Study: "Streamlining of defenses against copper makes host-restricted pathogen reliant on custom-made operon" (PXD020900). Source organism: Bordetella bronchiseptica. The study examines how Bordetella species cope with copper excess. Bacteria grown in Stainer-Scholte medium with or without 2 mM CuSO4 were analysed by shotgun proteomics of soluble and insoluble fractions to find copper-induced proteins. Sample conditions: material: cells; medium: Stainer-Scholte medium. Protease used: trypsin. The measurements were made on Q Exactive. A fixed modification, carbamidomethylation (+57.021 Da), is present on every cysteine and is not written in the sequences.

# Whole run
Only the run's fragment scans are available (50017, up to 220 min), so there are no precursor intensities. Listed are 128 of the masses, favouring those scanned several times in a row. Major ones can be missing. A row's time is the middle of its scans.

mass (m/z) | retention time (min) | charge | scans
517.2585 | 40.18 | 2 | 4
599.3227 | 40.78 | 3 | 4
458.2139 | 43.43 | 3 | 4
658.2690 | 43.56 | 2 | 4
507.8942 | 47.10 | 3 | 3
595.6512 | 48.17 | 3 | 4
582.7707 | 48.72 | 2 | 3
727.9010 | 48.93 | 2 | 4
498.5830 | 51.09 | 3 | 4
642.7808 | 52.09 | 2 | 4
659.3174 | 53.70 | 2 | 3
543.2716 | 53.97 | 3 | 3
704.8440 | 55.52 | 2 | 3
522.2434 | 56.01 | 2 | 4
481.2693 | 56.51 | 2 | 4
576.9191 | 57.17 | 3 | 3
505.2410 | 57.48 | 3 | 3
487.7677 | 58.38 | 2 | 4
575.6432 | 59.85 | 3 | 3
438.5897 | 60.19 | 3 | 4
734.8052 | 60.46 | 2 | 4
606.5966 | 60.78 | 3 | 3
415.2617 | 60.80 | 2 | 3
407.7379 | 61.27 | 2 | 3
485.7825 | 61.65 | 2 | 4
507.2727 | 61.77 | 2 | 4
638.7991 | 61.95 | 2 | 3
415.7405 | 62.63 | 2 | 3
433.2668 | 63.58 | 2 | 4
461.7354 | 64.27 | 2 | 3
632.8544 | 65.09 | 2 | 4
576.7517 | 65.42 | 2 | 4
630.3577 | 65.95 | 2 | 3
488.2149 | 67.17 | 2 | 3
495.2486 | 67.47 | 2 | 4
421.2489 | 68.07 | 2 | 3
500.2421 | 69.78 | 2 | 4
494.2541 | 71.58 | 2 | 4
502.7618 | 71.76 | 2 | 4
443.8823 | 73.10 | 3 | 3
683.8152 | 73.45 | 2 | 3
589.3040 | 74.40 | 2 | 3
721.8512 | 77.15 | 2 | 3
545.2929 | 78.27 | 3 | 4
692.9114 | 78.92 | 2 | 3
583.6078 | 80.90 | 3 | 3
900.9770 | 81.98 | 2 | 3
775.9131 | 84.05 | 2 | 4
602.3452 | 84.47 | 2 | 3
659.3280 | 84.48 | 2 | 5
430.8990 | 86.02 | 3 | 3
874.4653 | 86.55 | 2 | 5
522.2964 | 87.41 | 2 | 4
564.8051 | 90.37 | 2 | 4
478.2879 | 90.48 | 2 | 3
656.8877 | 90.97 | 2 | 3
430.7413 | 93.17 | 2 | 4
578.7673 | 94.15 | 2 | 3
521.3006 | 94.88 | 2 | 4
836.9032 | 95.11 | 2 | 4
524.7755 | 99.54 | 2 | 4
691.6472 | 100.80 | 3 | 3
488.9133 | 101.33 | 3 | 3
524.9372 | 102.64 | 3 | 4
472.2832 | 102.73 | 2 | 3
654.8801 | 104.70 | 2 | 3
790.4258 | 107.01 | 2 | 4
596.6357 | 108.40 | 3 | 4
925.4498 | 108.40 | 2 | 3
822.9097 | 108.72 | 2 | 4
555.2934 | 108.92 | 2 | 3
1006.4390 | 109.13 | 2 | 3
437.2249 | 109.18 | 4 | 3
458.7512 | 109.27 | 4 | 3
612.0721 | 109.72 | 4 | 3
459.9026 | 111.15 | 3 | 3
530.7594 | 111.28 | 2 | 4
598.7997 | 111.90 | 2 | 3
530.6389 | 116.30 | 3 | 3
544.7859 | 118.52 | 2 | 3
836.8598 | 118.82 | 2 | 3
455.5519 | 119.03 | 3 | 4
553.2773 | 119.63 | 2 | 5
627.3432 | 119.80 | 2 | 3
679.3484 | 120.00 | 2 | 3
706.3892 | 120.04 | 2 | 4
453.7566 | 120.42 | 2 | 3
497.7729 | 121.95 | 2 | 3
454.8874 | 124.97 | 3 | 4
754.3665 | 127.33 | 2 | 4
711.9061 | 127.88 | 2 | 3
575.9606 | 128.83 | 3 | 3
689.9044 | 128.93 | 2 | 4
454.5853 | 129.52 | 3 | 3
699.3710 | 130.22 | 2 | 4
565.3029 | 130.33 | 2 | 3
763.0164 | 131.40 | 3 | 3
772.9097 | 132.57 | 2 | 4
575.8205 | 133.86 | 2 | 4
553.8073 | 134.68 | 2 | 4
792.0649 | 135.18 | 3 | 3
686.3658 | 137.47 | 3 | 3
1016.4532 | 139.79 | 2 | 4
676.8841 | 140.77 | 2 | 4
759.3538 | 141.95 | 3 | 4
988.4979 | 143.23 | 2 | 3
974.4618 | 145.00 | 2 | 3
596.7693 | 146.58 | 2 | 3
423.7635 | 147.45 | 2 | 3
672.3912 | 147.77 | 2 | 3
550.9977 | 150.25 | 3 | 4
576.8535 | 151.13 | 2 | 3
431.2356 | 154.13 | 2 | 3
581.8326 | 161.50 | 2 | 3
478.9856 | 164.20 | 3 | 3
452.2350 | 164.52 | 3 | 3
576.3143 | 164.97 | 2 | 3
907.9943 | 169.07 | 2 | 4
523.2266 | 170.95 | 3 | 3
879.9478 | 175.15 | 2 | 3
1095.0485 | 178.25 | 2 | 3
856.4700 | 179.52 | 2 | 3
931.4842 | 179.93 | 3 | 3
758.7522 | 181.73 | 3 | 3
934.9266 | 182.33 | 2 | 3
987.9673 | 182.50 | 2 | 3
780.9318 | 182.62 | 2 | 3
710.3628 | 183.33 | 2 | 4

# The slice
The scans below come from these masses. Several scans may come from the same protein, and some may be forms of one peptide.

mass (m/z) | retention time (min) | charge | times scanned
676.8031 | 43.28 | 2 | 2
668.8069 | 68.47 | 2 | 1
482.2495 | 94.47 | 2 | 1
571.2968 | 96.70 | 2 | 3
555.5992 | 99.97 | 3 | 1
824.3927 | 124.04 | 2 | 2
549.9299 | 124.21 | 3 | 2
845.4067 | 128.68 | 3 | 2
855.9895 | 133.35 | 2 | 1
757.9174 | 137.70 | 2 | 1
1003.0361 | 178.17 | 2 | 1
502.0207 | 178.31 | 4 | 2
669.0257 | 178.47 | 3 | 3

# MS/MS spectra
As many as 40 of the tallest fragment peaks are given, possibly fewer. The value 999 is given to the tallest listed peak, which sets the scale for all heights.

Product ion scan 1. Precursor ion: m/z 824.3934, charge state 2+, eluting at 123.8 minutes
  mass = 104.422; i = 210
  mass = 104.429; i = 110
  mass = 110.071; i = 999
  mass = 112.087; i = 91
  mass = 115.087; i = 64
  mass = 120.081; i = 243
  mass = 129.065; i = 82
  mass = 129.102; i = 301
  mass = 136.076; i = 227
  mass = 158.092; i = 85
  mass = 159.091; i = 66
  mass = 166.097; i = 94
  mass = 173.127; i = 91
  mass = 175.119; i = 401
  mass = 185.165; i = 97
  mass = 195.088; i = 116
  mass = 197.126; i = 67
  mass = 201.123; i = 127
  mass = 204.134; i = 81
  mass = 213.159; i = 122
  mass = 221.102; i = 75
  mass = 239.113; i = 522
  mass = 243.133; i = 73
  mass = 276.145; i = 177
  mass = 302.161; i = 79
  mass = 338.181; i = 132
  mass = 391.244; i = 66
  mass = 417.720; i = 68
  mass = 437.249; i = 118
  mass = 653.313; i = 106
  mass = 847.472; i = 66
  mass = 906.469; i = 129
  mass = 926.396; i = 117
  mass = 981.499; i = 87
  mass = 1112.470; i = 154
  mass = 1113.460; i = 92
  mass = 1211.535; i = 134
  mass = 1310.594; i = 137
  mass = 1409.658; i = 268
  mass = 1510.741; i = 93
Assignment: HTVVVADTGDFEAMR
ID confidence: very strong
Source protein: Transaldolase (tal, Q7WME6)
Annotated peaks:
  mass = 104.422; i = 210; id = ?
  mass = 104.429; i = 110; id = ?
  mass = 110.071; i = 999; id = immonium H
  mass = 112.087; i = 91; id = immonium R-NH3
  mass = 115.087; i = 64; id = ?
  mass = 120.081; i = 243; id = immonium F
  mass = 129.065; i = 82; id = ?
  mass = 129.102; i = 301; id = ?
  mass = 136.076; i = 227; id = ?
  mass = 158.092; i = 85; id = y1-NH3
  mass = 159.091; i = 66; id = ?
  mass = 166.097; i = 94; id = ?
  mass = 173.127; i = 91; id = int(TV-CO)
  mass = 175.119; i = 401; id = y1
  mass = 185.165; i = 97; id = ?
  mass = 195.088; i = 116; id = ?
  mass = 197.126; i = 67; id = ?
  mass = 201.123; i = 127; id = int(TV)
  mass = 204.134; i = 81; id = ?
  mass = 213.159; i = 122; id = ?
  mass = 221.102; i = 75; id = b2-H2O
  mass = 239.113; i = 522; id = b2
  mass = 243.133; i = 73; id = ?
  mass = 276.145; i = 177; id = ?
  mass = 302.161; i = 79; id = ?
  mass = 338.181; i = 132; id = b3
  mass = 391.244; i = 66; id = ?
  mass = 417.720; i = 68; id = ?
  mass = 437.249; i = 118; id = b4
  mass = 653.313; i = 106; id = y5
  mass = 847.472; i = 66; id = ?
  mass = 906.469; i = 129; id = ?
  mass = 926.396; i = 117; id = y8
  mass = 981.499; i = 87; id = ?
  mass = 1112.470; i = 154; id = y10
  mass = 1113.460; i = 92; id = ?
  mass = 1211.535; i = 134; id = y11
  mass = 1310.594; i = 137; id = y12
  mass = 1409.658; i = 268; id = y13
  mass = 1510.741; i = 93; id = y14

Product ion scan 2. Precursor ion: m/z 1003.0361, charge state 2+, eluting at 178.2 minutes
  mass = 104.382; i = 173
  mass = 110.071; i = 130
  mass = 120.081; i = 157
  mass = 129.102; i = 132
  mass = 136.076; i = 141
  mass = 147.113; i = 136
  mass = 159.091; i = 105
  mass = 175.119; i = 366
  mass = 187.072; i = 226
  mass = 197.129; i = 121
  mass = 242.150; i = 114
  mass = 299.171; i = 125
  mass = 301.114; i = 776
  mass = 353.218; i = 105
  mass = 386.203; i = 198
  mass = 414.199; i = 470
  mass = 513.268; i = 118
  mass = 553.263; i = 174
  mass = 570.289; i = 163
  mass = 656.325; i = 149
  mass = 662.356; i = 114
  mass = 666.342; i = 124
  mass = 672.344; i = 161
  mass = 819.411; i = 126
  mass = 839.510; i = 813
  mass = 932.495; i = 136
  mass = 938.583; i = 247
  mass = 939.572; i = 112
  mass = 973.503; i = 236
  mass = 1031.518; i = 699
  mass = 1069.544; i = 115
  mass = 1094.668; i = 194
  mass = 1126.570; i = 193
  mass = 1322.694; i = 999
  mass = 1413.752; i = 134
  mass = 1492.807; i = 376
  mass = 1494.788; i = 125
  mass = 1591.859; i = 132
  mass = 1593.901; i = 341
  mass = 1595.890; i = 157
Assignment: DANLVGLPVGHLFGTHTTR
ID confidence: very strong
Source protein: LysR substrate-binding domain protein (L490_3507, A0ABR4RK61)
Annotated peaks:
  mass = 104.382; i = 173; id = ?
  mass = 110.071; i = 130; id = immonium H
  mass = 120.081; i = 157; id = immonium F
  mass = 129.102; i = 132; id = ?
  mass = 136.076; i = 141; id = ?
  mass = 147.113; i = 136; id = ?
  mass = 159.091; i = 105; id = ?
  mass = 175.119; i = 366; id = y1
  mass = 187.072; i = 226; id = b2
  mass = 197.129; i = 121; id = int(PV)
  mass = 242.150; i = 114; id = ?
  mass = 299.171; i = 125; id = int(ANL)
  mass = 301.114; i = 776; id = b3
  mass = 353.218; i = 105; id = ?
  mass = 386.203; i = 198; id = a4
  mass = 414.199; i = 470; id = b4
  mass = 513.268; i = 118; id = b5
  mass = 553.263; i = 174; id = b6-NH3
  mass = 570.289; i = 163; id = b6
  mass = 656.325; i = 149; id = ?
  mass = 662.356; i = 114; id = ?
  mass = 666.342; i = 124; id = b7-NH3
  mass = 672.344; i = 161; id = y6
  mass = 819.411; i = 126; id = y7
  mass = 839.510; i = 813; id = ?
  mass = 932.495; i = 136; id = y8
  mass = 938.583; i = 247; id = ?
  mass = 939.572; i = 112; id = ?
  mass = 973.503; i = 236; id = ?
  mass = 1031.518; i = 699; id = ?
  mass = 1069.544; i = 115; id = y9
  mass = 1094.668; i = 194; id = ?
  mass = 1126.570; i = 193; id = y10
  mass = 1322.694; i = 999; id = y12
  mass = 1413.752; i = 134; id = ?
  mass = 1492.807; i = 376; id = y14
  mass = 1494.788; i = 125; id = ?
  mass = 1591.859; i = 132; id = y15
  mass = 1593.901; i = 341; id = ?
  mass = 1595.890; i = 157; id = ?

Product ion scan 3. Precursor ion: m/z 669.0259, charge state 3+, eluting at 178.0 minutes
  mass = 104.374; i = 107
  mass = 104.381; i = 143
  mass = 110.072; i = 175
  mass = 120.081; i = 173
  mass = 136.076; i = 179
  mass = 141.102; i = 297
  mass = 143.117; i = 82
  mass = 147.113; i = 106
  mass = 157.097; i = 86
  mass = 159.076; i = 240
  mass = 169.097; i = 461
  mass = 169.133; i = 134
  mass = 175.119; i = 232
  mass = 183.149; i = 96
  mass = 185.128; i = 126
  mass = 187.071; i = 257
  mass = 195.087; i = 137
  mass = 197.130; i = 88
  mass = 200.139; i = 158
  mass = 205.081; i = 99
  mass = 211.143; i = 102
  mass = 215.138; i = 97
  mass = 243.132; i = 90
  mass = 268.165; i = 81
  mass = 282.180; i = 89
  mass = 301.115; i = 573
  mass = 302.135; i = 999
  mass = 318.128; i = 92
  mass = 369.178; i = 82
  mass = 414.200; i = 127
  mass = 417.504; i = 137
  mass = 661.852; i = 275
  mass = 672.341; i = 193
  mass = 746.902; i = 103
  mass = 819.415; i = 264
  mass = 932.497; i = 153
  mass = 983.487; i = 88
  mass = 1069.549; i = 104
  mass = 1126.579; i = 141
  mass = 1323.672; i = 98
The same neutral mass as scan 2, in a different charge state and at about the same time. The peaks in common include scan 2's b3, b4, y1, y6, y7, y8, y9 and y10.
Assignment: DANLVGLPVGHLFGTHTTR
ID confidence: very strong
Source protein: LysR substrate-binding domain protein (L490_3507, A0ABR4RK61)
Annotated peaks:
  mass = 104.374; i = 107; id = ?
  mass = 104.381; i = 143; id = ?
  mass = 110.072; i = 175; id = immonium H
  mass = 120.081; i = 173; id = immonium F
  mass = 136.076; i = 179; id = ?
  mass = 141.102; i = 297; id = ?
  mass = 143.117; i = 82; id = ?
  mass = 147.113; i = 106; id = ?
  mass = 157.097; i = 86; id = int(VG)
  mass = 159.076; i = 240; id = a2
  mass = 169.097; i = 461; id = ?
  mass = 169.133; i = 134; id = int(PV-CO)
  mass = 175.119; i = 232; id = y1
  mass = 183.149; i = 96; id = int(LP-CO)
  mass = 185.128; i = 126; id = ?
  mass = 187.071; i = 257; id = b2
  mass = 195.087; i = 137; id = int(GH)
  mass = 197.130; i = 88; id = int(PV)
  mass = 200.139; i = 158; id = ?
  mass = 205.081; i = 99; id = ?
  mass = 211.143; i = 102; id = int(LP)
  mass = 215.138; i = 97; id = ?
  mass = 243.132; i = 90; id = ?
  mass = 268.165; i = 81; id = int(GLP)
  mass = 282.180; i = 89; id = ?
  mass = 301.115; i = 573; id = b3
  mass = 302.135; i = 999; id = ?
  mass = 318.128; i = 92; id = ?
  mass = 369.178; i = 82; id = ?
  mass = 414.200; i = 127; id = b4
  mass = 417.504; i = 137; id = ?
  mass = 661.852; i = 275; id = y12^2+
  mass = 672.341; i = 193; id = y6
  mass = 746.902; i = 103; id = y14^2+
  mass = 819.415; i = 264; id = y7
  mass = 932.497; i = 153; id = y8
  mass = 983.487; i = 88; id = ?
  mass = 1069.549; i = 104; id = y9
  mass = 1126.579; i = 141; id = y10
  mass = 1323.672; i = 98; id = ?

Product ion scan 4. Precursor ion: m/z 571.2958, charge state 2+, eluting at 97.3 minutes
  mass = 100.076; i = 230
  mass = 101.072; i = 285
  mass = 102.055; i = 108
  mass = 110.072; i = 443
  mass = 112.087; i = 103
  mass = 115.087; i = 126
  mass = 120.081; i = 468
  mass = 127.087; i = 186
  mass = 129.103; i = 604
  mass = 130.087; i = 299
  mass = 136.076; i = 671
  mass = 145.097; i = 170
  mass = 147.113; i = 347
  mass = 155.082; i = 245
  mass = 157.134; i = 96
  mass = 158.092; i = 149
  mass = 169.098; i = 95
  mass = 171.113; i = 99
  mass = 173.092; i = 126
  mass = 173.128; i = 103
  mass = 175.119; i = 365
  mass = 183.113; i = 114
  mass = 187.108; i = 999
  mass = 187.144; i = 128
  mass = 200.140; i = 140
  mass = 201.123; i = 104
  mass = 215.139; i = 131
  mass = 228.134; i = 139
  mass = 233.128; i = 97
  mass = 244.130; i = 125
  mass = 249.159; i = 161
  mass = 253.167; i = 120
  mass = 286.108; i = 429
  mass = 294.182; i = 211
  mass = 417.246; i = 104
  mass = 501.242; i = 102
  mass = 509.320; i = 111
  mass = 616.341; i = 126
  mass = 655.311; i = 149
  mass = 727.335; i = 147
Assignment: QVVSEAVQGGPA
ID confidence: weak
Lower-ranked matches: ISLTPEPGGDR - very weak
The evidence is split between these peptides.
Source protein: LysR substrate-binding domain protein (L490_3507, A0ABR4RK61), if the peptide is right
Annotated peaks for the first candidate:
  mass = 100.076; i = 230; id = ?
  mass = 101.072; i = 285; id = a1
  mass = 102.055; i = 108; id = immonium E
  mass = 110.072; i = 443; id = ?
  mass = 112.087; i = 103; id = ?
  mass = 115.087; i = 126; id = ?
  mass = 120.081; i = 468; id = ?
  mass = 127.087; i = 186; id = ?
  mass = 129.103; i = 604; id = ?
  mass = 130.087; i = 299; id = ?
  mass = 136.076; i = 671; id = ?
  mass = 145.097; i = 170; id = ?
  mass = 147.113; i = 347; id = ?
  mass = 155.082; i = 245; id = ?
  mass = 157.134; i = 96; id = ?
  mass = 158.092; i = 149; id = ?
  mass = 169.098; i = 95; id = y2-H2O
  mass = 171.113; i = 99; id = ?
  mass = 173.092; i = 126; id = ?
  mass = 173.128; i = 103; id = ?
  mass = 175.119; i = 365; id = ?
  mass = 183.113; i = 114; id = ?
  mass = 187.108; i = 999; id = y2
  mass = 187.144; i = 128; id = ?
  mass = 200.140; i = 140; id = a2
  mass = 201.123; i = 104; id = ?
  mass = 215.139; i = 131; id = ?
  mass = 228.134; i = 139; id = b2
  mass = 233.128; i = 97; id = ?
  mass = 244.130; i = 125; id = y3
  mass = 249.159; i = 161; id = ?
  mass = 253.167; i = 120; id = ?
  mass = 286.108; i = 429; id = ?
  mass = 294.182; i = 211; id = ?
  mass = 417.246; i = 104; id = ?
  mass = 501.242; i = 102; id = ?
  mass = 509.320; i = 111; id = ?
  mass = 616.341; i = 126; id = ?
  mass = 655.311; i = 149; id = ?
  mass = 727.335; i = 147; id = ?

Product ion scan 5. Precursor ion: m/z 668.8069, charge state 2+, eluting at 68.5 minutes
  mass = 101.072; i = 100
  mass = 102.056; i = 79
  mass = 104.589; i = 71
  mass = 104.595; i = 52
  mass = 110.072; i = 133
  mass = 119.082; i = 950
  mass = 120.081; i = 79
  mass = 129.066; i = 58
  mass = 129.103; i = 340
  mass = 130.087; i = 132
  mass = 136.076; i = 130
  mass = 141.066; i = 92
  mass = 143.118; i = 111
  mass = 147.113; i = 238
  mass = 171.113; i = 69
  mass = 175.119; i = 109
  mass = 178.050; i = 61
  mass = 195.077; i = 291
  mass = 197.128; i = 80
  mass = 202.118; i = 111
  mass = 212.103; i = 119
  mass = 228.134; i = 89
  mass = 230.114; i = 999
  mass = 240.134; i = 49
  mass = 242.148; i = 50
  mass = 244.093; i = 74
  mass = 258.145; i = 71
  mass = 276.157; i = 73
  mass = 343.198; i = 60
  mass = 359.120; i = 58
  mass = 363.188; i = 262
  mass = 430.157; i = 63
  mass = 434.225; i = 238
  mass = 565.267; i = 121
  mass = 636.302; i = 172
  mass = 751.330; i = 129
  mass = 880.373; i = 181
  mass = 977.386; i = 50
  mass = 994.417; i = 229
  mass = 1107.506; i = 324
Assignment: TQLNEDAMASEK
ID confidence: very strong
Source protein: Transaldolase (tal, Q7WME6)
Annotated peaks:
  mass = 101.072; i = 100; id = immonium Q
  mass = 102.056; i = 79; id = immonium E
  mass = 104.589; i = 71; id = ?
  mass = 104.595; i = 52; id = ?
  mass = 110.072; i = 133; id = ?
  mass = 119.082; i = 950; id = ?
  mass = 120.081; i = 79; id = ?
  mass = 129.066; i = 58; id = ?
  mass = 129.103; i = 340; id = y1-H2O
  mass = 130.087; i = 132; id = y1-NH3
  mass = 136.076; i = 130; id = ?
  mass = 141.066; i = 92; id = ?
  mass = 143.118; i = 111; id = ?
  mass = 147.113; i = 238; id = y1
  mass = 171.113; i = 69; id = ?
  mass = 175.119; i = 109; id = ?
  mass = 178.050; i = 61; id = ?
  mass = 195.077; i = 291; id = ?
  mass = 197.128; i = 80; id = ?
  mass = 202.118; i = 111; id = a2
  mass = 212.103; i = 119; id = b2-H2O
  mass = 228.134; i = 89; id = int(LN)
  mass = 230.114; i = 999; id = b2
  mass = 240.134; i = 49; id = ?
  mass = 242.148; i = 50; id = int(QL)
  mass = 244.093; i = 74; id = int(NE)
  mass = 258.145; i = 71; id = y2-H2O
  mass = 276.157; i = 73; id = y2
  mass = 343.198; i = 60; id = b3
  mass = 359.120; i = 58; id = int(NED)
  mass = 363.188; i = 262; id = y3
  mass = 430.157; i = 63; id = int(NEDA)
  mass = 434.225; i = 238; id = y4
  mass = 565.267; i = 121; id = y5
  mass = 636.302; i = 172; id = y6
  mass = 751.330; i = 129; id = y7
  mass = 880.373; i = 181; id = y8
  mass = 977.386; i = 50; id = y9-NH3
  mass = 994.417; i = 229; id = y9
  mass = 1107.506; i = 324; id = y10

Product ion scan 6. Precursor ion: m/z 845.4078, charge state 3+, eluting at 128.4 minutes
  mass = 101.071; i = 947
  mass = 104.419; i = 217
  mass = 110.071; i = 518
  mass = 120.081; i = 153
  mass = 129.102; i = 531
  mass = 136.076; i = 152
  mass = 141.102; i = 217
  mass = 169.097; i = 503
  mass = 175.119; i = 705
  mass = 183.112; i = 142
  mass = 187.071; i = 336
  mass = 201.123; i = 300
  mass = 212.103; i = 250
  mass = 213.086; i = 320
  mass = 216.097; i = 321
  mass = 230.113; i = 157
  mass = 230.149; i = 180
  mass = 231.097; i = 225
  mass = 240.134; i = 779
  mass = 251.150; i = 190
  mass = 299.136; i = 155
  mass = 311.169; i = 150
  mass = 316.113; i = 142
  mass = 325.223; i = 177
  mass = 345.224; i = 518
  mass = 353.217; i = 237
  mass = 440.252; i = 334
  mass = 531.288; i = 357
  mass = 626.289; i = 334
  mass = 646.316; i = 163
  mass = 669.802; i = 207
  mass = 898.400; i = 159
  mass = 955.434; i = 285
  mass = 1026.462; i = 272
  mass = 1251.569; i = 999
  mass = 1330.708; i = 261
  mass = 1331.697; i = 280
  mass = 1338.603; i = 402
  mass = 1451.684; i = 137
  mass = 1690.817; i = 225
Assignment: LSQTEGEVPAALSPQAGHDDADAVR
ID confidence: very strong
Source protein: Transaldolase (tal, Q7WME6)
Annotated peaks:
  mass = 101.071; i = 947; id = immonium Q
  mass = 104.419; i = 217; id = ?
  mass = 110.071; i = 518; id = immonium H
  mass = 120.081; i = 153; id = ?
  mass = 129.102; i = 531; id = ?
  mass = 136.076; i = 152; id = ?
  mass = 141.102; i = 217; id = int(PA-CO)
  mass = 169.097; i = 503; id = int(PA)
  mass = 175.119; i = 705; id = y1
  mass = 183.112; i = 142; id = b2-H2O
  mass = 187.071; i = 336; id = int(EG)
  mass = 201.123; i = 300; id = b2
  mass = 212.103; i = 250; id = int(QT-H2O)
  mass = 213.086; i = 320; id = int(TE-H2O)
  mass = 216.097; i = 321; id = int(SQ)
  mass = 230.113; i = 157; id = int(QT)
  mass = 230.149; i = 180; id = ?
  mass = 231.097; i = 225; id = int(TE)
  mass = 240.134; i = 779; id = int(PAA)
  mass = 251.150; i = 190; id = ?
  mass = 299.136; i = 155; id = ?
  mass = 311.169; i = 150; id = b3-H2O
  mass = 316.113; i = 142; id = int(EGE)
  mass = 325.223; i = 177; id = ?
  mass = 345.224; i = 518; id = y3
  mass = 353.217; i = 237; id = int(PAAL)
  mass = 440.252; i = 334; id = int(PAALS)
  mass = 531.288; i = 357; id = y5
  mass = 626.289; i = 334; id = y12^2+
  mass = 646.316; i = 163; id = y6
  mass = 669.802; i = 207; id = y13^2+
  mass = 898.400; i = 159; id = y8
  mass = 955.434; i = 285; id = ?
  mass = 1026.462; i = 272; id = y10
  mass = 1251.569; i = 999; id = y12
  mass = 1330.708; i = 261; id = ?
  mass = 1331.697; i = 280; id = ?
  mass = 1338.603; i = 402; id = y13
  mass = 1451.684; i = 137; id = y14
  mass = 1690.817; i = 225; id = y17

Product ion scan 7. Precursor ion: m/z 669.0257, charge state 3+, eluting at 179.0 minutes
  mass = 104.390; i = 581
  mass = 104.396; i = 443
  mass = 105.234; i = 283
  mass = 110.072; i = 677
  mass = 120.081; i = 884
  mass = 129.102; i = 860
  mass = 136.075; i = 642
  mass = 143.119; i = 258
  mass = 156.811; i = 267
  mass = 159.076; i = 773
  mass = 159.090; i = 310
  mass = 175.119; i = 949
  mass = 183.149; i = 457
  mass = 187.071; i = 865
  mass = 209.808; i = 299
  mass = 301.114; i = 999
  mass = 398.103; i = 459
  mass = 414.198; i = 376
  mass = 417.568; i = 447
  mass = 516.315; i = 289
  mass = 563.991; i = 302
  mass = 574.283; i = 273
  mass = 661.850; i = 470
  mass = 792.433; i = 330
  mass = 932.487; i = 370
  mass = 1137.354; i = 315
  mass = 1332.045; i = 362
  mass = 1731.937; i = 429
The same precursor as scan 3. Shared peaks include scan 3's b2, b3, b4, y1, y8 and y12^2+.
Assignment: DANLVGLPVGHLFGTHTTR
ID confidence: strong
Source protein: LysR substrate-binding domain protein (L490_3507, A0ABR4RK61)
Annotated peaks:
  mass = 104.390; i = 581; id = ?
  mass = 104.396; i = 443; id = ?
  mass = 105.234; i = 283; id = ?
  mass = 110.072; i = 677; id = immonium H
  mass = 120.081; i = 884; id = immonium F
  mass = 129.102; i = 860; id = ?
  mass = 136.075; i = 642; id = ?
  mass = 143.119; i = 258; id = ?
  mass = 156.811; i = 267; id = ?
  mass = 159.076; i = 773; id = a2
  mass = 159.090; i = 310; id = ?
  mass = 175.119; i = 949; id = y1
  mass = 183.149; i = 457; id = ?
  mass = 187.071; i = 865; id = b2
  mass = 209.808; i = 299; id = ?
  mass = 301.114; i = 999; id = b3
  mass = 398.103; i = 459; id = ?
  mass = 414.198; i = 376; id = b4
  mass = 417.568; i = 447; id = ?
  mass = 516.315; i = 289; id = ?
  mass = 563.991; i = 302; id = ?
  mass = 574.283; i = 273; id = ?
  mass = 661.850; i = 470; id = y12^2+
  mass = 792.433; i = 330; id = ?
  mass = 932.487; i = 370; id = y8
  mass = 1137.354; i = 315; id = ?
  mass = 1332.045; i = 362; id = ?
  mass = 1731.937; i = 429; id = ?

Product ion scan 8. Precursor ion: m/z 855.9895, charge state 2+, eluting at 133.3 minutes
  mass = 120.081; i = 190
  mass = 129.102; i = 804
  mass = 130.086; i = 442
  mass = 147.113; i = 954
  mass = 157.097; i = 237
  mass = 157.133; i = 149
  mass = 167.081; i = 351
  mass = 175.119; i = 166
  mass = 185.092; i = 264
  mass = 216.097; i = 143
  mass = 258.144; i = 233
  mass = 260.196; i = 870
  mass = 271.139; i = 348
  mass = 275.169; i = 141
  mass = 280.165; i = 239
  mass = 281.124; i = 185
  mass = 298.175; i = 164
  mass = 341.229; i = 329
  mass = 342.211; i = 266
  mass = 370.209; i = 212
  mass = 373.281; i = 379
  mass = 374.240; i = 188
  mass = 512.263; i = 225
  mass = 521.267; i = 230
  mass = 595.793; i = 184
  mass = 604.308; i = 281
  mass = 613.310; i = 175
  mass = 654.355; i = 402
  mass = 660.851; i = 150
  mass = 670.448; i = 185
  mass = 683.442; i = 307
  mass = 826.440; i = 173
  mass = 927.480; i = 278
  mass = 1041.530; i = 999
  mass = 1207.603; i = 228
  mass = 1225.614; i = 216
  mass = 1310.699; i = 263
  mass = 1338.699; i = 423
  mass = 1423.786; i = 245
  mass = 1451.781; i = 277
Assignment: ALRPTDATTNPSLILK
ID confidence: very strong
Source protein: Transaldolase (tal, Q7WME6)
Annotated peaks:
  mass = 120.081; i = 190; id = ?
  mass = 129.102; i = 804; id = y1-H2O
  mass = 130.086; i = 442; id = y1-NH3
  mass = 147.113; i = 954; id = y1
  mass = 157.097; i = 237; id = ?
  mass = 157.133; i = 149; id = a2
  mass = 167.081; i = 351; id = int(PS-H2O)
  mass = 175.119; i = 166; id = ?
  mass = 185.092; i = 264; id = int(PS)
  mass = 216.097; i = 143; id = int(TN)
  mass = 258.144; i = 233; id = ?
  mass = 260.196; i = 870; id = y2
  mass = 271.139; i = 348; id = ?
  mass = 275.169; i = 141; id = ?
  mass = 280.165; i = 239; id = int(PSL-H2O)
  mass = 281.124; i = 185; id = ?
  mass = 298.175; i = 164; id = int(PSL)
  mass = 341.229; i = 329; id = b3
  mass = 342.211; i = 266; id = ?
  mass = 370.209; i = 212; id = ?
  mass = 373.281; i = 379; id = y3
  mass = 374.240; i = 188; id = ?
  mass = 512.263; i = 225; id = b10-H2O^2+
  mass = 521.267; i = 230; id = b10^2+
  mass = 595.793; i = 184; id = ?
  mass = 604.308; i = 281; id = b12-H2O^2+
  mass = 613.310; i = 175; id = b12^2+
  mass = 654.355; i = 402; id = b6
  mass = 660.851; i = 150; id = b13-H2O^2+
  mass = 670.448; i = 185; id = y6
  mass = 683.442; i = 307; id = ?
  mass = 826.440; i = 173; id = b8
  mass = 927.480; i = 278; id = b9
  mass = 1041.530; i = 999; id = b10
  mass = 1207.603; i = 228; id = b12-H2O
  mass = 1225.614; i = 216; id = b12
  mass = 1310.699; i = 263; id = a13
  mass = 1338.699; i = 423; id = b13
  mass = 1423.786; i = 245; id = a14
  mass = 1451.781; i = 277; id = b14
Likely interfering peptide: VGNVIM[+15.9949]VGKDPLVVQK, 2+, precursor 856.49. Ions: 157.097 (b2), 271.139 (b3), 275.169 (y2), 370.209 (b4), 374.240 (y3), 683.442 (y6)

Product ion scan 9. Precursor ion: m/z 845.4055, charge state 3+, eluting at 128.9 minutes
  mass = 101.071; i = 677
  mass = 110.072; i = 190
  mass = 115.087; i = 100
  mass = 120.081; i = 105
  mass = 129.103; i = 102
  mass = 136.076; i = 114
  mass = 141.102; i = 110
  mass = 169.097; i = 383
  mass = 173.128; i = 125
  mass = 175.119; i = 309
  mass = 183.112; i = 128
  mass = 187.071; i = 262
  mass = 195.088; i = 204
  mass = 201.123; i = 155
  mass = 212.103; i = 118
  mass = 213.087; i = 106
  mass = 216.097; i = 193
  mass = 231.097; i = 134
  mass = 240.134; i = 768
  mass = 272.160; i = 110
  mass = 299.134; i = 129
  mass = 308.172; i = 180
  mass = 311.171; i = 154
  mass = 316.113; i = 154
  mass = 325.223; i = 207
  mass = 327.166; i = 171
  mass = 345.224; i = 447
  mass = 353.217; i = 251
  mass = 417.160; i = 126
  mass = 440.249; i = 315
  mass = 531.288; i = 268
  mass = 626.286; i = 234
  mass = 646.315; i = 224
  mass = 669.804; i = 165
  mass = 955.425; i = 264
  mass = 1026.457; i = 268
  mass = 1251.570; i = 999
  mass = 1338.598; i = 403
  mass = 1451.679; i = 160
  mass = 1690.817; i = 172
Same precursor as scan 6. The peaks in common include that scan's y6, y10, y12, y12^2+, y13, y13^2+, y14 and y17.
Assignment: LSQTEGEVPAALSPQAGHDDADAVR
ID confidence: strong
Source protein: Transaldolase (tal, Q7WME6)
Annotated peaks:
  mass = 101.071; i = 677; id = immonium Q
  mass = 110.072; i = 190; id = immonium H
  mass = 115.087; i = 100; id = ?
  mass = 120.081; i = 105; id = ?
  mass = 129.103; i = 102; id = ?
  mass = 136.076; i = 114; id = ?
  mass = 141.102; i = 110; id = int(PA-CO)
  mass = 169.097; i = 383; id = int(PA)
  mass = 173.128; i = 125; id = a2
  mass = 175.119; i = 309; id = y1
  mass = 183.112; i = 128; id = b2-H2O
  mass = 187.071; i = 262; id = int(EG)
  mass = 195.088; i = 204; id = int(GH)
  mass = 201.123; i = 155; id = b2
  mass = 212.103; i = 118; id = ?
  mass = 213.087; i = 106; id = int(TE-H2O)
  mass = 216.097; i = 193; id = int(SQ)
  mass = 231.097; i = 134; id = int(TE)
  mass = 240.134; i = 768; id = int(PAA)
  mass = 272.160; i = 110; id = int(ALS)
  mass = 299.134; i = 129; id = ?
  mass = 308.172; i = 180; id = ?
  mass = 311.171; i = 154; id = b3-H2O
  mass = 316.113; i = 154; id = int(EGE)
  mass = 325.223; i = 207; id = ?
  mass = 327.166; i = 171; id = ?
  mass = 345.224; i = 447; id = y3
  mass = 353.217; i = 251; id = int(PAAL)
  mass = 417.160; i = 126; id = int(TEGE)
  mass = 440.249; i = 315; id = int(PAALS)
  mass = 531.288; i = 268; id = y5
  mass = 626.286; i = 234; id = y12^2+
  mass = 646.315; i = 224; id = y6
  mass = 669.804; i = 165; id = y13^2+
  mass = 955.425; i = 264; id = y9
  mass = 1026.457; i = 268; id = y10
  mass = 1251.570; i = 999; id = y12
  mass = 1338.598; i = 403; id = y13
  mass = 1451.679; i = 160; id = y14
  mass = 1690.817; i = 172; id = y17

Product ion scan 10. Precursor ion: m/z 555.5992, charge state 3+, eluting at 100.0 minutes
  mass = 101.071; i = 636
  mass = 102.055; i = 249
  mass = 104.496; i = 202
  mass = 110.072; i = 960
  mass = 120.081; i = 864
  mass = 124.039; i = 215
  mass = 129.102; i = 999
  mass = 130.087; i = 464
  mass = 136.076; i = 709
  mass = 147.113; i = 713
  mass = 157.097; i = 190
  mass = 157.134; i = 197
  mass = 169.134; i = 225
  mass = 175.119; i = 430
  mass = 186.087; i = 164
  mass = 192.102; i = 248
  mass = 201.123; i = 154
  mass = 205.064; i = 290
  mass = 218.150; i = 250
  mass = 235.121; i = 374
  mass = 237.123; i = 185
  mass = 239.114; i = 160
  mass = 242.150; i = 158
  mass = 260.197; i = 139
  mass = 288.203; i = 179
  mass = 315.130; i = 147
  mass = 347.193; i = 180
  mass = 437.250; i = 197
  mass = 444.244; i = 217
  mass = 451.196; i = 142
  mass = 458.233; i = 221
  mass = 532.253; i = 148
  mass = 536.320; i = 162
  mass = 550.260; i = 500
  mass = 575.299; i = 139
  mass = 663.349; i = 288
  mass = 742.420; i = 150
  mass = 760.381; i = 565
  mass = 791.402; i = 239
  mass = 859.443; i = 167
Assignment: HTVVVADTGDFEAM[+15.9949]R isolated at M+1
ID confidence: very weak
Source protein: Transaldolase (tal, Q7WME6), if the peptide is right
Annotated peaks:
  mass = 101.071; i = 636; id = ?
  mass = 102.055; i = 249; id = immonium E
  mass = 104.496; i = 202; id = ?
  mass = 110.072; i = 960; id = immonium H
  mass = 120.081; i = 864; id = immonium F
  mass = 124.039; i = 215; id = ?
  mass = 129.102; i = 999; id = ?
  mass = 130.087; i = 464; id = ?
  mass = 136.076; i = 709; id = ?
  mass = 147.113; i = 713; id = ?
  mass = 157.097; i = 190; id = ?
  mass = 157.134; i = 197; id = ?
  mass = 169.134; i = 225; id = ?
  mass = 175.119; i = 430; id = y1
  mass = 186.087; i = 164; id = ?
  mass = 192.102; i = 248; id = ?
  mass = 201.123; i = 154; id = ?
  mass = 205.064; i = 290; id = ?
  mass = 218.150; i = 250; id = ?
  mass = 235.121; i = 374; id = ?
  mass = 237.123; i = 185; id = ?
  mass = 239.114; i = 160; id = b2
  mass = 242.150; i = 158; id = ?
  mass = 260.197; i = 139; id = ?
  mass = 288.203; i = 179; id = ?
  mass = 315.130; i = 147; id = ?
  mass = 347.193; i = 180; id = ?
  mass = 437.250; i = 197; id = b4
  mass = 444.244; i = 217; id = ?
  mass = 451.196; i = 142; id = ?
  mass = 458.233; i = 221; id = y4-CH4SO
  mass = 532.253; i = 148; id = ?
  mass = 536.320; i = 162; id = b5
  mass = 550.260; i = 500; id = ?
  mass = 575.299; i = 139; id = ?
  mass = 663.349; i = 288; id = ?
  mass = 742.420; i = 150; id = ?
  mass = 760.381; i = 565; id = ?
  mass = 791.402; i = 239; id = ?
  mass = 859.443; i = 167; id = ?

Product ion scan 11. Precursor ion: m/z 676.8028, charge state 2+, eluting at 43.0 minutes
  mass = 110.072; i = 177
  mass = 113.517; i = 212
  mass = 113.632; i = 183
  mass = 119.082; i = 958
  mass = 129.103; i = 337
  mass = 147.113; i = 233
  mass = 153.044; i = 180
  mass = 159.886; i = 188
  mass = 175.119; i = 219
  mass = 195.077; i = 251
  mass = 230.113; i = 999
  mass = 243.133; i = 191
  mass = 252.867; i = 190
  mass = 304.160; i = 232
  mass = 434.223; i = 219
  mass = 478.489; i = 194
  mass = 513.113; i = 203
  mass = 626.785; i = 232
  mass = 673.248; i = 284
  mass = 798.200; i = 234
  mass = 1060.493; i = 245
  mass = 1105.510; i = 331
Compared with scan 5, the neutral mass is about 15.99 Da heavier. The peaks in common include that scan's b2, y1 and y4.
Assignment: TQLNEDAM[+15.9949]ASEK
ID confidence: strong
Source protein: Transaldolase (tal, Q7WME6)
Annotated peaks:
  mass = 110.072; i = 177; id = ?
  mass = 113.517; i = 212; id = ?
  mass = 113.632; i = 183; id = ?
  mass = 119.082; i = 958; id = ?
  mass = 129.103; i = 337; id = y1-H2O
  mass = 147.113; i = 233; id = y1
  mass = 153.044; i = 180; id = ?
  mass = 159.886; i = 188; id = ?
  mass = 175.119; i = 219; id = ?
  mass = 195.077; i = 251; id = ?
  mass = 230.113; i = 999; id = b2
  mass = 243.133; i = 191; id = ?
  mass = 252.867; i = 190; id = ?
  mass = 304.160; i = 232; id = ?
  mass = 434.223; i = 219; id = y4
  mass = 478.489; i = 194; id = ?
  mass = 513.113; i = 203; id = ?
  mass = 626.785; i = 232; id = ?
  mass = 673.248; i = 284; id = ?
  mass = 798.200; i = 234; id = ?
  mass = 1060.493; i = 245; id = ?
  mass = 1105.510; i = 331; id = ?

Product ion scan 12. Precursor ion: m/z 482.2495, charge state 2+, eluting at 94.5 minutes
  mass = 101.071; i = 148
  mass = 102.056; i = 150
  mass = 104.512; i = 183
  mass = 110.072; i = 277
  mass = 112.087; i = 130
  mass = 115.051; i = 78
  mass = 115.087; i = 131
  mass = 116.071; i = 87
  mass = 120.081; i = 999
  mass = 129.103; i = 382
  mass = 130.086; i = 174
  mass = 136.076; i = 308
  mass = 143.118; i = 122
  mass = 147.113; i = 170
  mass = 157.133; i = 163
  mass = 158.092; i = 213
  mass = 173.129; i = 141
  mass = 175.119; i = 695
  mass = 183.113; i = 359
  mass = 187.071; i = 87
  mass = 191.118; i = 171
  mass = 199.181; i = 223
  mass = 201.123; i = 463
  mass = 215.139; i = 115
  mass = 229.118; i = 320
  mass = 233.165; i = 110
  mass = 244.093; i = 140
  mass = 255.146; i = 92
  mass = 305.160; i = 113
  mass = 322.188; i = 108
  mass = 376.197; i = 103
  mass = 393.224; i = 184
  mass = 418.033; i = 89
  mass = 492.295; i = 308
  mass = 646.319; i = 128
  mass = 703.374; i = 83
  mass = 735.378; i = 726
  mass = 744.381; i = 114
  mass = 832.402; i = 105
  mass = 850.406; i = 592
Assignment: LDGGEVAFR
ID confidence: very strong
Source protein: Transaldolase (tal, Q7WME6)
Annotated peaks:
  mass = 101.071; i = 148; id = ?
  mass = 102.056; i = 150; id = immonium E
  mass = 104.512; i = 183; id = ?
  mass = 110.072; i = 277; id = ?
  mass = 112.087; i = 130; id = immonium R-NH3
  mass = 115.051; i = 78; id = int(GG)
  mass = 115.087; i = 131; id = ?
  mass = 116.071; i = 87; id = ?
  mass = 120.081; i = 999; id = immonium F
  mass = 129.103; i = 382; id = ?
  mass = 130.086; i = 174; id = ?
  mass = 136.076; i = 308; id = ?
  mass = 143.118; i = 122; id = ?
  mass = 147.113; i = 170; id = ?
  mass = 157.133; i = 163; id = ?
  mass = 158.092; i = 213; id = y1-NH3
  mass = 173.129; i = 141; id = ?
  mass = 175.119; i = 695; id = y1
  mass = 183.113; i = 359; id = ?
  mass = 187.071; i = 87; id = int(GE)
  mass = 191.118; i = 171; id = ?
  mass = 199.181; i = 223; id = ?
  mass = 201.123; i = 463; id = a2
  mass = 215.139; i = 115; id = ?
  mass = 229.118; i = 320; id = b2
  mass = 233.165; i = 110; id = ?
  mass = 244.093; i = 140; id = int(GGE)
  mass = 255.146; i = 92; id = ?
  mass = 305.160; i = 113; id = y2-NH3
  mass = 322.188; i = 108; id = y2
  mass = 376.197; i = 103; id = y3-NH3
  mass = 393.224; i = 184; id = y3
  mass = 418.033; i = 89; id = ?
  mass = 492.295; i = 308; id = y4
  mass = 646.319; i = 128; id = ?
  mass = 703.374; i = 83; id = ?
  mass = 735.378; i = 726; id = y7
  mass = 744.381; i = 114; id = ?
  mass = 832.402; i = 105; id = y8-H2O
  mass = 850.406; i = 592; id = y8

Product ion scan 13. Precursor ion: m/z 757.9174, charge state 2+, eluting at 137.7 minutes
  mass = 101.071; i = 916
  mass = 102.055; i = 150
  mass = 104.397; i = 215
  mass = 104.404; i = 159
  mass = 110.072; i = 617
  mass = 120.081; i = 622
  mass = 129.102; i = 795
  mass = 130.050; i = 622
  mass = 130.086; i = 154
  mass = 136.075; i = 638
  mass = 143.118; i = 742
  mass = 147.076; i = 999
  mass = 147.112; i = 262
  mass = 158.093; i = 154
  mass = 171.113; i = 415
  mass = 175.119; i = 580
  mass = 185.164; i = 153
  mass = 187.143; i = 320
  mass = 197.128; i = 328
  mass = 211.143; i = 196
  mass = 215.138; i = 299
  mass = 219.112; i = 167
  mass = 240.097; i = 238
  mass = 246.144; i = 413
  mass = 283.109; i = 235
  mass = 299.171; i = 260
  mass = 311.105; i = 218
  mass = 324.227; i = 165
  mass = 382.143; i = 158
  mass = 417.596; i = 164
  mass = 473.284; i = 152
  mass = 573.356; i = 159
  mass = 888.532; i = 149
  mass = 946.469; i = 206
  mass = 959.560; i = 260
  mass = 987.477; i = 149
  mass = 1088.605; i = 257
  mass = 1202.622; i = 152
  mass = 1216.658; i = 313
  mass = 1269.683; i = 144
Assignment: AVQQEAYRPLLVQ
ID confidence: very strong
Source protein: Transaldolase (tal, Q7WME6)
Annotated peaks:
  mass = 101.071; i = 916; id = immonium Q
  mass = 102.055; i = 150; id = immonium E
  mass = 104.397; i = 215; id = ?
  mass = 104.404; i = 159; id = ?
  mass = 110.072; i = 617; id = ?
  mass = 120.081; i = 622; id = ?
  mass = 129.102; i = 795; id = ?
  mass = 130.050; i = 622; id = y1-NH3
  mass = 130.086; i = 154; id = ?
  mass = 136.075; i = 638; id = immonium Y
  mass = 143.118; i = 742; id = a2
  mass = 147.076; i = 999; id = y1
  mass = 147.112; i = 262; id = ?
  mass = 158.093; i = 154; id = ?
  mass = 171.113; i = 415; id = b2
  mass = 175.119; i = 580; id = ?
  mass = 185.164; i = 153; id = ?
  mass = 187.143; i = 320; id = ?
  mass = 197.128; i = 328; id = ?
  mass = 211.143; i = 196; id = int(PL)
  mass = 215.138; i = 299; id = ?
  mass = 219.112; i = 167; id = ?
  mass = 240.097; i = 238; id = ?
  mass = 246.144; i = 413; id = y2
  mass = 283.109; i = 235; id = ?
  mass = 299.171; i = 260; id = b3
  mass = 311.105; i = 218; id = ?
  mass = 324.227; i = 165; id = int(PLL)
  mass = 382.143; i = 158; id = ?
  mass = 417.596; i = 164; id = ?
  mass = 473.284; i = 152; id = ?
  mass = 573.356; i = 159; id = ?
  mass = 888.532; i = 149; id = y7
  mass = 946.469; i = 206; id = b8
  mass = 959.560; i = 260; id = y8
  mass = 987.477; i = 149; id = ?
  mass = 1088.605; i = 257; id = y9
  mass = 1202.622; i = 152; id = ?
  mass = 1216.658; i = 313; id = y10
  mass = 1269.683; i = 144; id = b11

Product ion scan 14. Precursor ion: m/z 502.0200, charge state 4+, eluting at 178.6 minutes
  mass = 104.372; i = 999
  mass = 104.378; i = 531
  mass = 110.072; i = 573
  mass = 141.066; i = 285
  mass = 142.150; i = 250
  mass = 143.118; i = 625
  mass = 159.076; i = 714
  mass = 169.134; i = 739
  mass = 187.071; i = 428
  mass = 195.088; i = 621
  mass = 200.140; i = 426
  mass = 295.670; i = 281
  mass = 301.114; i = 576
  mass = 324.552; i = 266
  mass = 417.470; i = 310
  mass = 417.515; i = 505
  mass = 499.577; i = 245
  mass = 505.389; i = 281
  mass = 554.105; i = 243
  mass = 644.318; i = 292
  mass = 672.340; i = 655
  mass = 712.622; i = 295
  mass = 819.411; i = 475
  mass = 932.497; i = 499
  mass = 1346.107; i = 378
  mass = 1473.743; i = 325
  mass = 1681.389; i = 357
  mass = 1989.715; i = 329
Same neutral mass as scan 7, at another charge and at about the same time. Recurring here: that scan's b2, b3 and y8.
Assignment: DANLVGLPVGHLFGTHTTR
ID confidence: strong
Source protein: LysR substrate-binding domain protein (L490_3507, A0ABR4RK61)
Annotated peaks:
  mass = 104.372; i = 999; id = ?
  mass = 104.378; i = 531; id = ?
  mass = 110.072; i = 573; id = immonium H
  mass = 141.066; i = 285; id = ?
  mass = 142.150; i = 250; id = ?
  mass = 143.118; i = 625; id = ?
  mass = 159.076; i = 714; id = a2
  mass = 169.134; i = 739; id = ?
  mass = 187.071; i = 428; id = b2
  mass = 195.088; i = 621; id = ?
  mass = 200.140; i = 426; id = ?
  mass = 295.670; i = 281; id = ?
  mass = 301.114; i = 576; id = b3
  mass = 324.552; i = 266; id = ?
  mass = 417.470; i = 310; id = ?
  mass = 417.515; i = 505; id = ?
  mass = 499.577; i = 245; id = ?
  mass = 505.389; i = 281; id = ?
  mass = 554.105; i = 243; id = ?
  mass = 644.318; i = 292; id = ?
  mass = 672.340; i = 655; id = y6
  mass = 712.622; i = 295; id = ?
  mass = 819.411; i = 475; id = y7
  mass = 932.497; i = 499; id = y8
  mass = 1346.107; i = 378; id = ?
  mass = 1473.743; i = 325; id = ?
  mass = 1681.389; i = 357; id = ?
  mass = 1989.715; i = 329; id = ?

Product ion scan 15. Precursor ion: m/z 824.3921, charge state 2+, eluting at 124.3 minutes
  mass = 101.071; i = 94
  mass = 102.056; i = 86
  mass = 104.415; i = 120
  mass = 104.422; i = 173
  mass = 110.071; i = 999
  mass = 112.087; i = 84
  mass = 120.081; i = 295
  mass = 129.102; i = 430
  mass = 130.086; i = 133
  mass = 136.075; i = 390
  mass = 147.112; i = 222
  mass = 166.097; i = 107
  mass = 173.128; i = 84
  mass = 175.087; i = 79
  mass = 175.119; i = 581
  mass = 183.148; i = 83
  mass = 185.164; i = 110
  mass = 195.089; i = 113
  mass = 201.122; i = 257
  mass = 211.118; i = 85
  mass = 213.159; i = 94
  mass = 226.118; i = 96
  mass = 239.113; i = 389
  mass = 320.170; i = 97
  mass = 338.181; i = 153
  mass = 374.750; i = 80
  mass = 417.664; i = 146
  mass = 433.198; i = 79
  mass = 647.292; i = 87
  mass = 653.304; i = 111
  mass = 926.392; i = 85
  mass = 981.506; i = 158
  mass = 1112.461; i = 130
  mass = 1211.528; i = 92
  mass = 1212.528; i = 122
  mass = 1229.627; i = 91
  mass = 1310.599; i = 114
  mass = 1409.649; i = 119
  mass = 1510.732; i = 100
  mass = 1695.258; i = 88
The same precursor as scan 1. Recurring here: scan 1's b2, b3, y1, y5, y8, y10, y11 and y12.
Assignment: HTVVVADTGDFEAMR
ID confidence: very strong
Source protein: Transaldolase (tal, Q7WME6)
Annotated peaks:
  mass = 101.071; i = 94; id = ?
  mass = 102.056; i = 86; id = immonium E
  mass = 104.415; i = 120; id = ?
  mass = 104.422; i = 173; id = ?
  mass = 110.071; i = 999; id = immonium H
  mass = 112.087; i = 84; id = immonium R-NH3
  mass = 120.081; i = 295; id = immonium F
  mass = 129.102; i = 430; id = ?
  mass = 130.086; i = 133; id = ?
  mass = 136.075; i = 390; id = ?
  mass = 147.112; i = 222; id = ?
  mass = 166.097; i = 107; id = ?
  mass = 173.128; i = 84; id = int(TV-CO)
  mass = 175.087; i = 79; id = ?
  mass = 175.119; i = 581; id = y1
  mass = 183.148; i = 83; id = ?
  mass = 185.164; i = 110; id = ?
  mass = 195.089; i = 113; id = ?
  mass = 201.122; i = 257; id = int(TV)
  mass = 211.118; i = 85; id = a2
  mass = 213.159; i = 94; id = ?
  mass = 226.118; i = 96; id = ?
  mass = 239.113; i = 389; id = b2
  mass = 320.170; i = 97; id = b3-H2O
  mass = 338.181; i = 153; id = b3
  mass = 374.750; i = 80; id = ?
  mass = 417.664; i = 146; id = ?
  mass = 433.198; i = 79; id = ?
  mass = 647.292; i = 87; id = y12-NH3^2+
  mass = 653.304; i = 111; id = y5
  mass = 926.392; i = 85; id = y8
  mass = 981.506; i = 158; id = ?
  mass = 1112.461; i = 130; id = y10
  mass = 1211.528; i = 92; id = y11
  mass = 1212.528; i = 122; id = y11 iso1
  mass = 1229.627; i = 91; id = ?
  mass = 1310.599; i = 114; id = y12
  mass = 1409.649; i = 119; id = ?
  mass = 1510.732; i = 100; id = ?
  mass = 1695.258; i = 88; id = ?

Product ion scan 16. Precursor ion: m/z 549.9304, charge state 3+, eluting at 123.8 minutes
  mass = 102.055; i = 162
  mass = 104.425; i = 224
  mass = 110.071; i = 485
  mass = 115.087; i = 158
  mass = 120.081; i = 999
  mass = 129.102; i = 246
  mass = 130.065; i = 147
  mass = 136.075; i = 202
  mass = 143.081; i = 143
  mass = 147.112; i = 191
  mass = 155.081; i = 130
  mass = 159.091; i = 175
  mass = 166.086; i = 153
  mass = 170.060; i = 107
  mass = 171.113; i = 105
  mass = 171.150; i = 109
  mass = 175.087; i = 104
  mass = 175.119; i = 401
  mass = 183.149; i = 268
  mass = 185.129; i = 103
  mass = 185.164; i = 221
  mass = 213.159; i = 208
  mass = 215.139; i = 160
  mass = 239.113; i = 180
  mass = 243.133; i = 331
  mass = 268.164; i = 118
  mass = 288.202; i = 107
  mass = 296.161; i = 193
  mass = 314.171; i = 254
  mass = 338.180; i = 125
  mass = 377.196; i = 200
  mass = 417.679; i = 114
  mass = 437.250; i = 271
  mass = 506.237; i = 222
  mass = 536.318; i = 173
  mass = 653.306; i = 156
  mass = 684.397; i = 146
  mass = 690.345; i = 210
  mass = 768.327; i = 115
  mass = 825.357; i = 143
Same neutral mass as scan 15, at another charge and at about the same time. Recurring here: scan 15's b2, b3, y1 and y5.
Assignment: HTVVVADTGDFEAMR
ID confidence: very strong
Source protein: Transaldolase (tal, Q7WME6)
Annotated peaks:
  mass = 102.055; i = 162; id = immonium E
  mass = 104.425; i = 224; id = ?
  mass = 110.071; i = 485; id = immonium H
  mass = 115.087; i = 158; id = ?
  mass = 120.081; i = 999; id = immonium F
  mass = 129.102; i = 246; id = ?
  mass = 130.065; i = 147; id = ?
  mass = 136.075; i = 202; id = ?
  mass = 143.081; i = 143; id = ?
  mass = 147.112; i = 191; id = ?
  mass = 155.081; i = 130; id = ?
  mass = 159.091; i = 175; id = ?
  mass = 166.086; i = 153; id = ?
  mass = 170.060; i = 107; id = ?
  mass = 171.113; i = 105; id = int(VA)
  mass = 171.150; i = 109; id = ?
  mass = 175.087; i = 104; id = ?
  mass = 175.119; i = 401; id = y1
  mass = 183.149; i = 268; id = ?
  mass = 185.129; i = 103; id = ?
  mass = 185.164; i = 221; id = ?
  mass = 213.159; i = 208; id = ?
  mass = 215.139; i = 160; id = ?
  mass = 239.113; i = 180; id = b2
  mass = 243.133; i = 331; id = ?
  mass = 268.164; i = 118; id = ?
  mass = 288.202; i = 107; id = ?
  mass = 296.161; i = 193; id = ?
  mass = 314.171; i = 254; id = ?
  mass = 338.180; i = 125; id = b3
  mass = 377.196; i = 200; id = y3
  mass = 417.679; i = 114; id = ?
  mass = 437.250; i = 271; id = b4
  mass = 506.237; i = 222; id = y4
  mass = 536.318; i = 173; id = b5
  mass = 653.306; i = 156; id = y5
  mass = 684.397; i = 146; id = ?
  mass = 690.345; i = 210; id = ?
  mass = 768.327; i = 115; id = y6
  mass = 825.357; i = 143; id = y7

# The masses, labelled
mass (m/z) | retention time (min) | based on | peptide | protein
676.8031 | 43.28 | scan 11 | TQLNEDAM[+15.9949]ASEK | tal
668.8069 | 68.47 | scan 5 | TQLNEDAMASEK | tal
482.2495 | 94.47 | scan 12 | LDGGEVAFR | tal
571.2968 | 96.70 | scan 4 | QVVSEAVQGGPA (uncertain) | LysR substrate-binding domain protein (A0ABR4RK61), if the peptide is right
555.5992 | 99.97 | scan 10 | HTVVVADTGDFEAM[+15.9949]R isolated at M+1 (only a guess) | tal, if the peptide is right
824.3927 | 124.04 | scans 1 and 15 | HTVVVADTGDFEAMR | tal
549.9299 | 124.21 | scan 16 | HTVVVADTGDFEAMR | tal
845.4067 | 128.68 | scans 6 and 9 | LSQTEGEVPAALSPQAGHDDADAVR | tal
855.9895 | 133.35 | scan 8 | ALRPTDATTNPSLILK | tal
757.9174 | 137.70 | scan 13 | AVQQEAYRPLLVQ | tal
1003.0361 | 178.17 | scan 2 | DANLVGLPVGHLFGTHTTR | LysR substrate-binding domain protein (A0ABR4RK61)
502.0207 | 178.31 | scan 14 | DANLVGLPVGHLFGTHTTR | LysR substrate-binding domain protein (A0ABR4RK61)
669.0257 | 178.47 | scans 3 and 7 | DANLVGLPVGHLFGTHTTR | LysR substrate-binding domain protein (A0ABR4RK61)

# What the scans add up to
- Scans 1, 5, 6, 8, 9, 11, 12, 13, 15 and 16: 6 peptides of Transaldolase (tal, Q7WME6). These scans cover residues 11-54 and 250-295 of its 320 residues. Scan 10 may belong here too.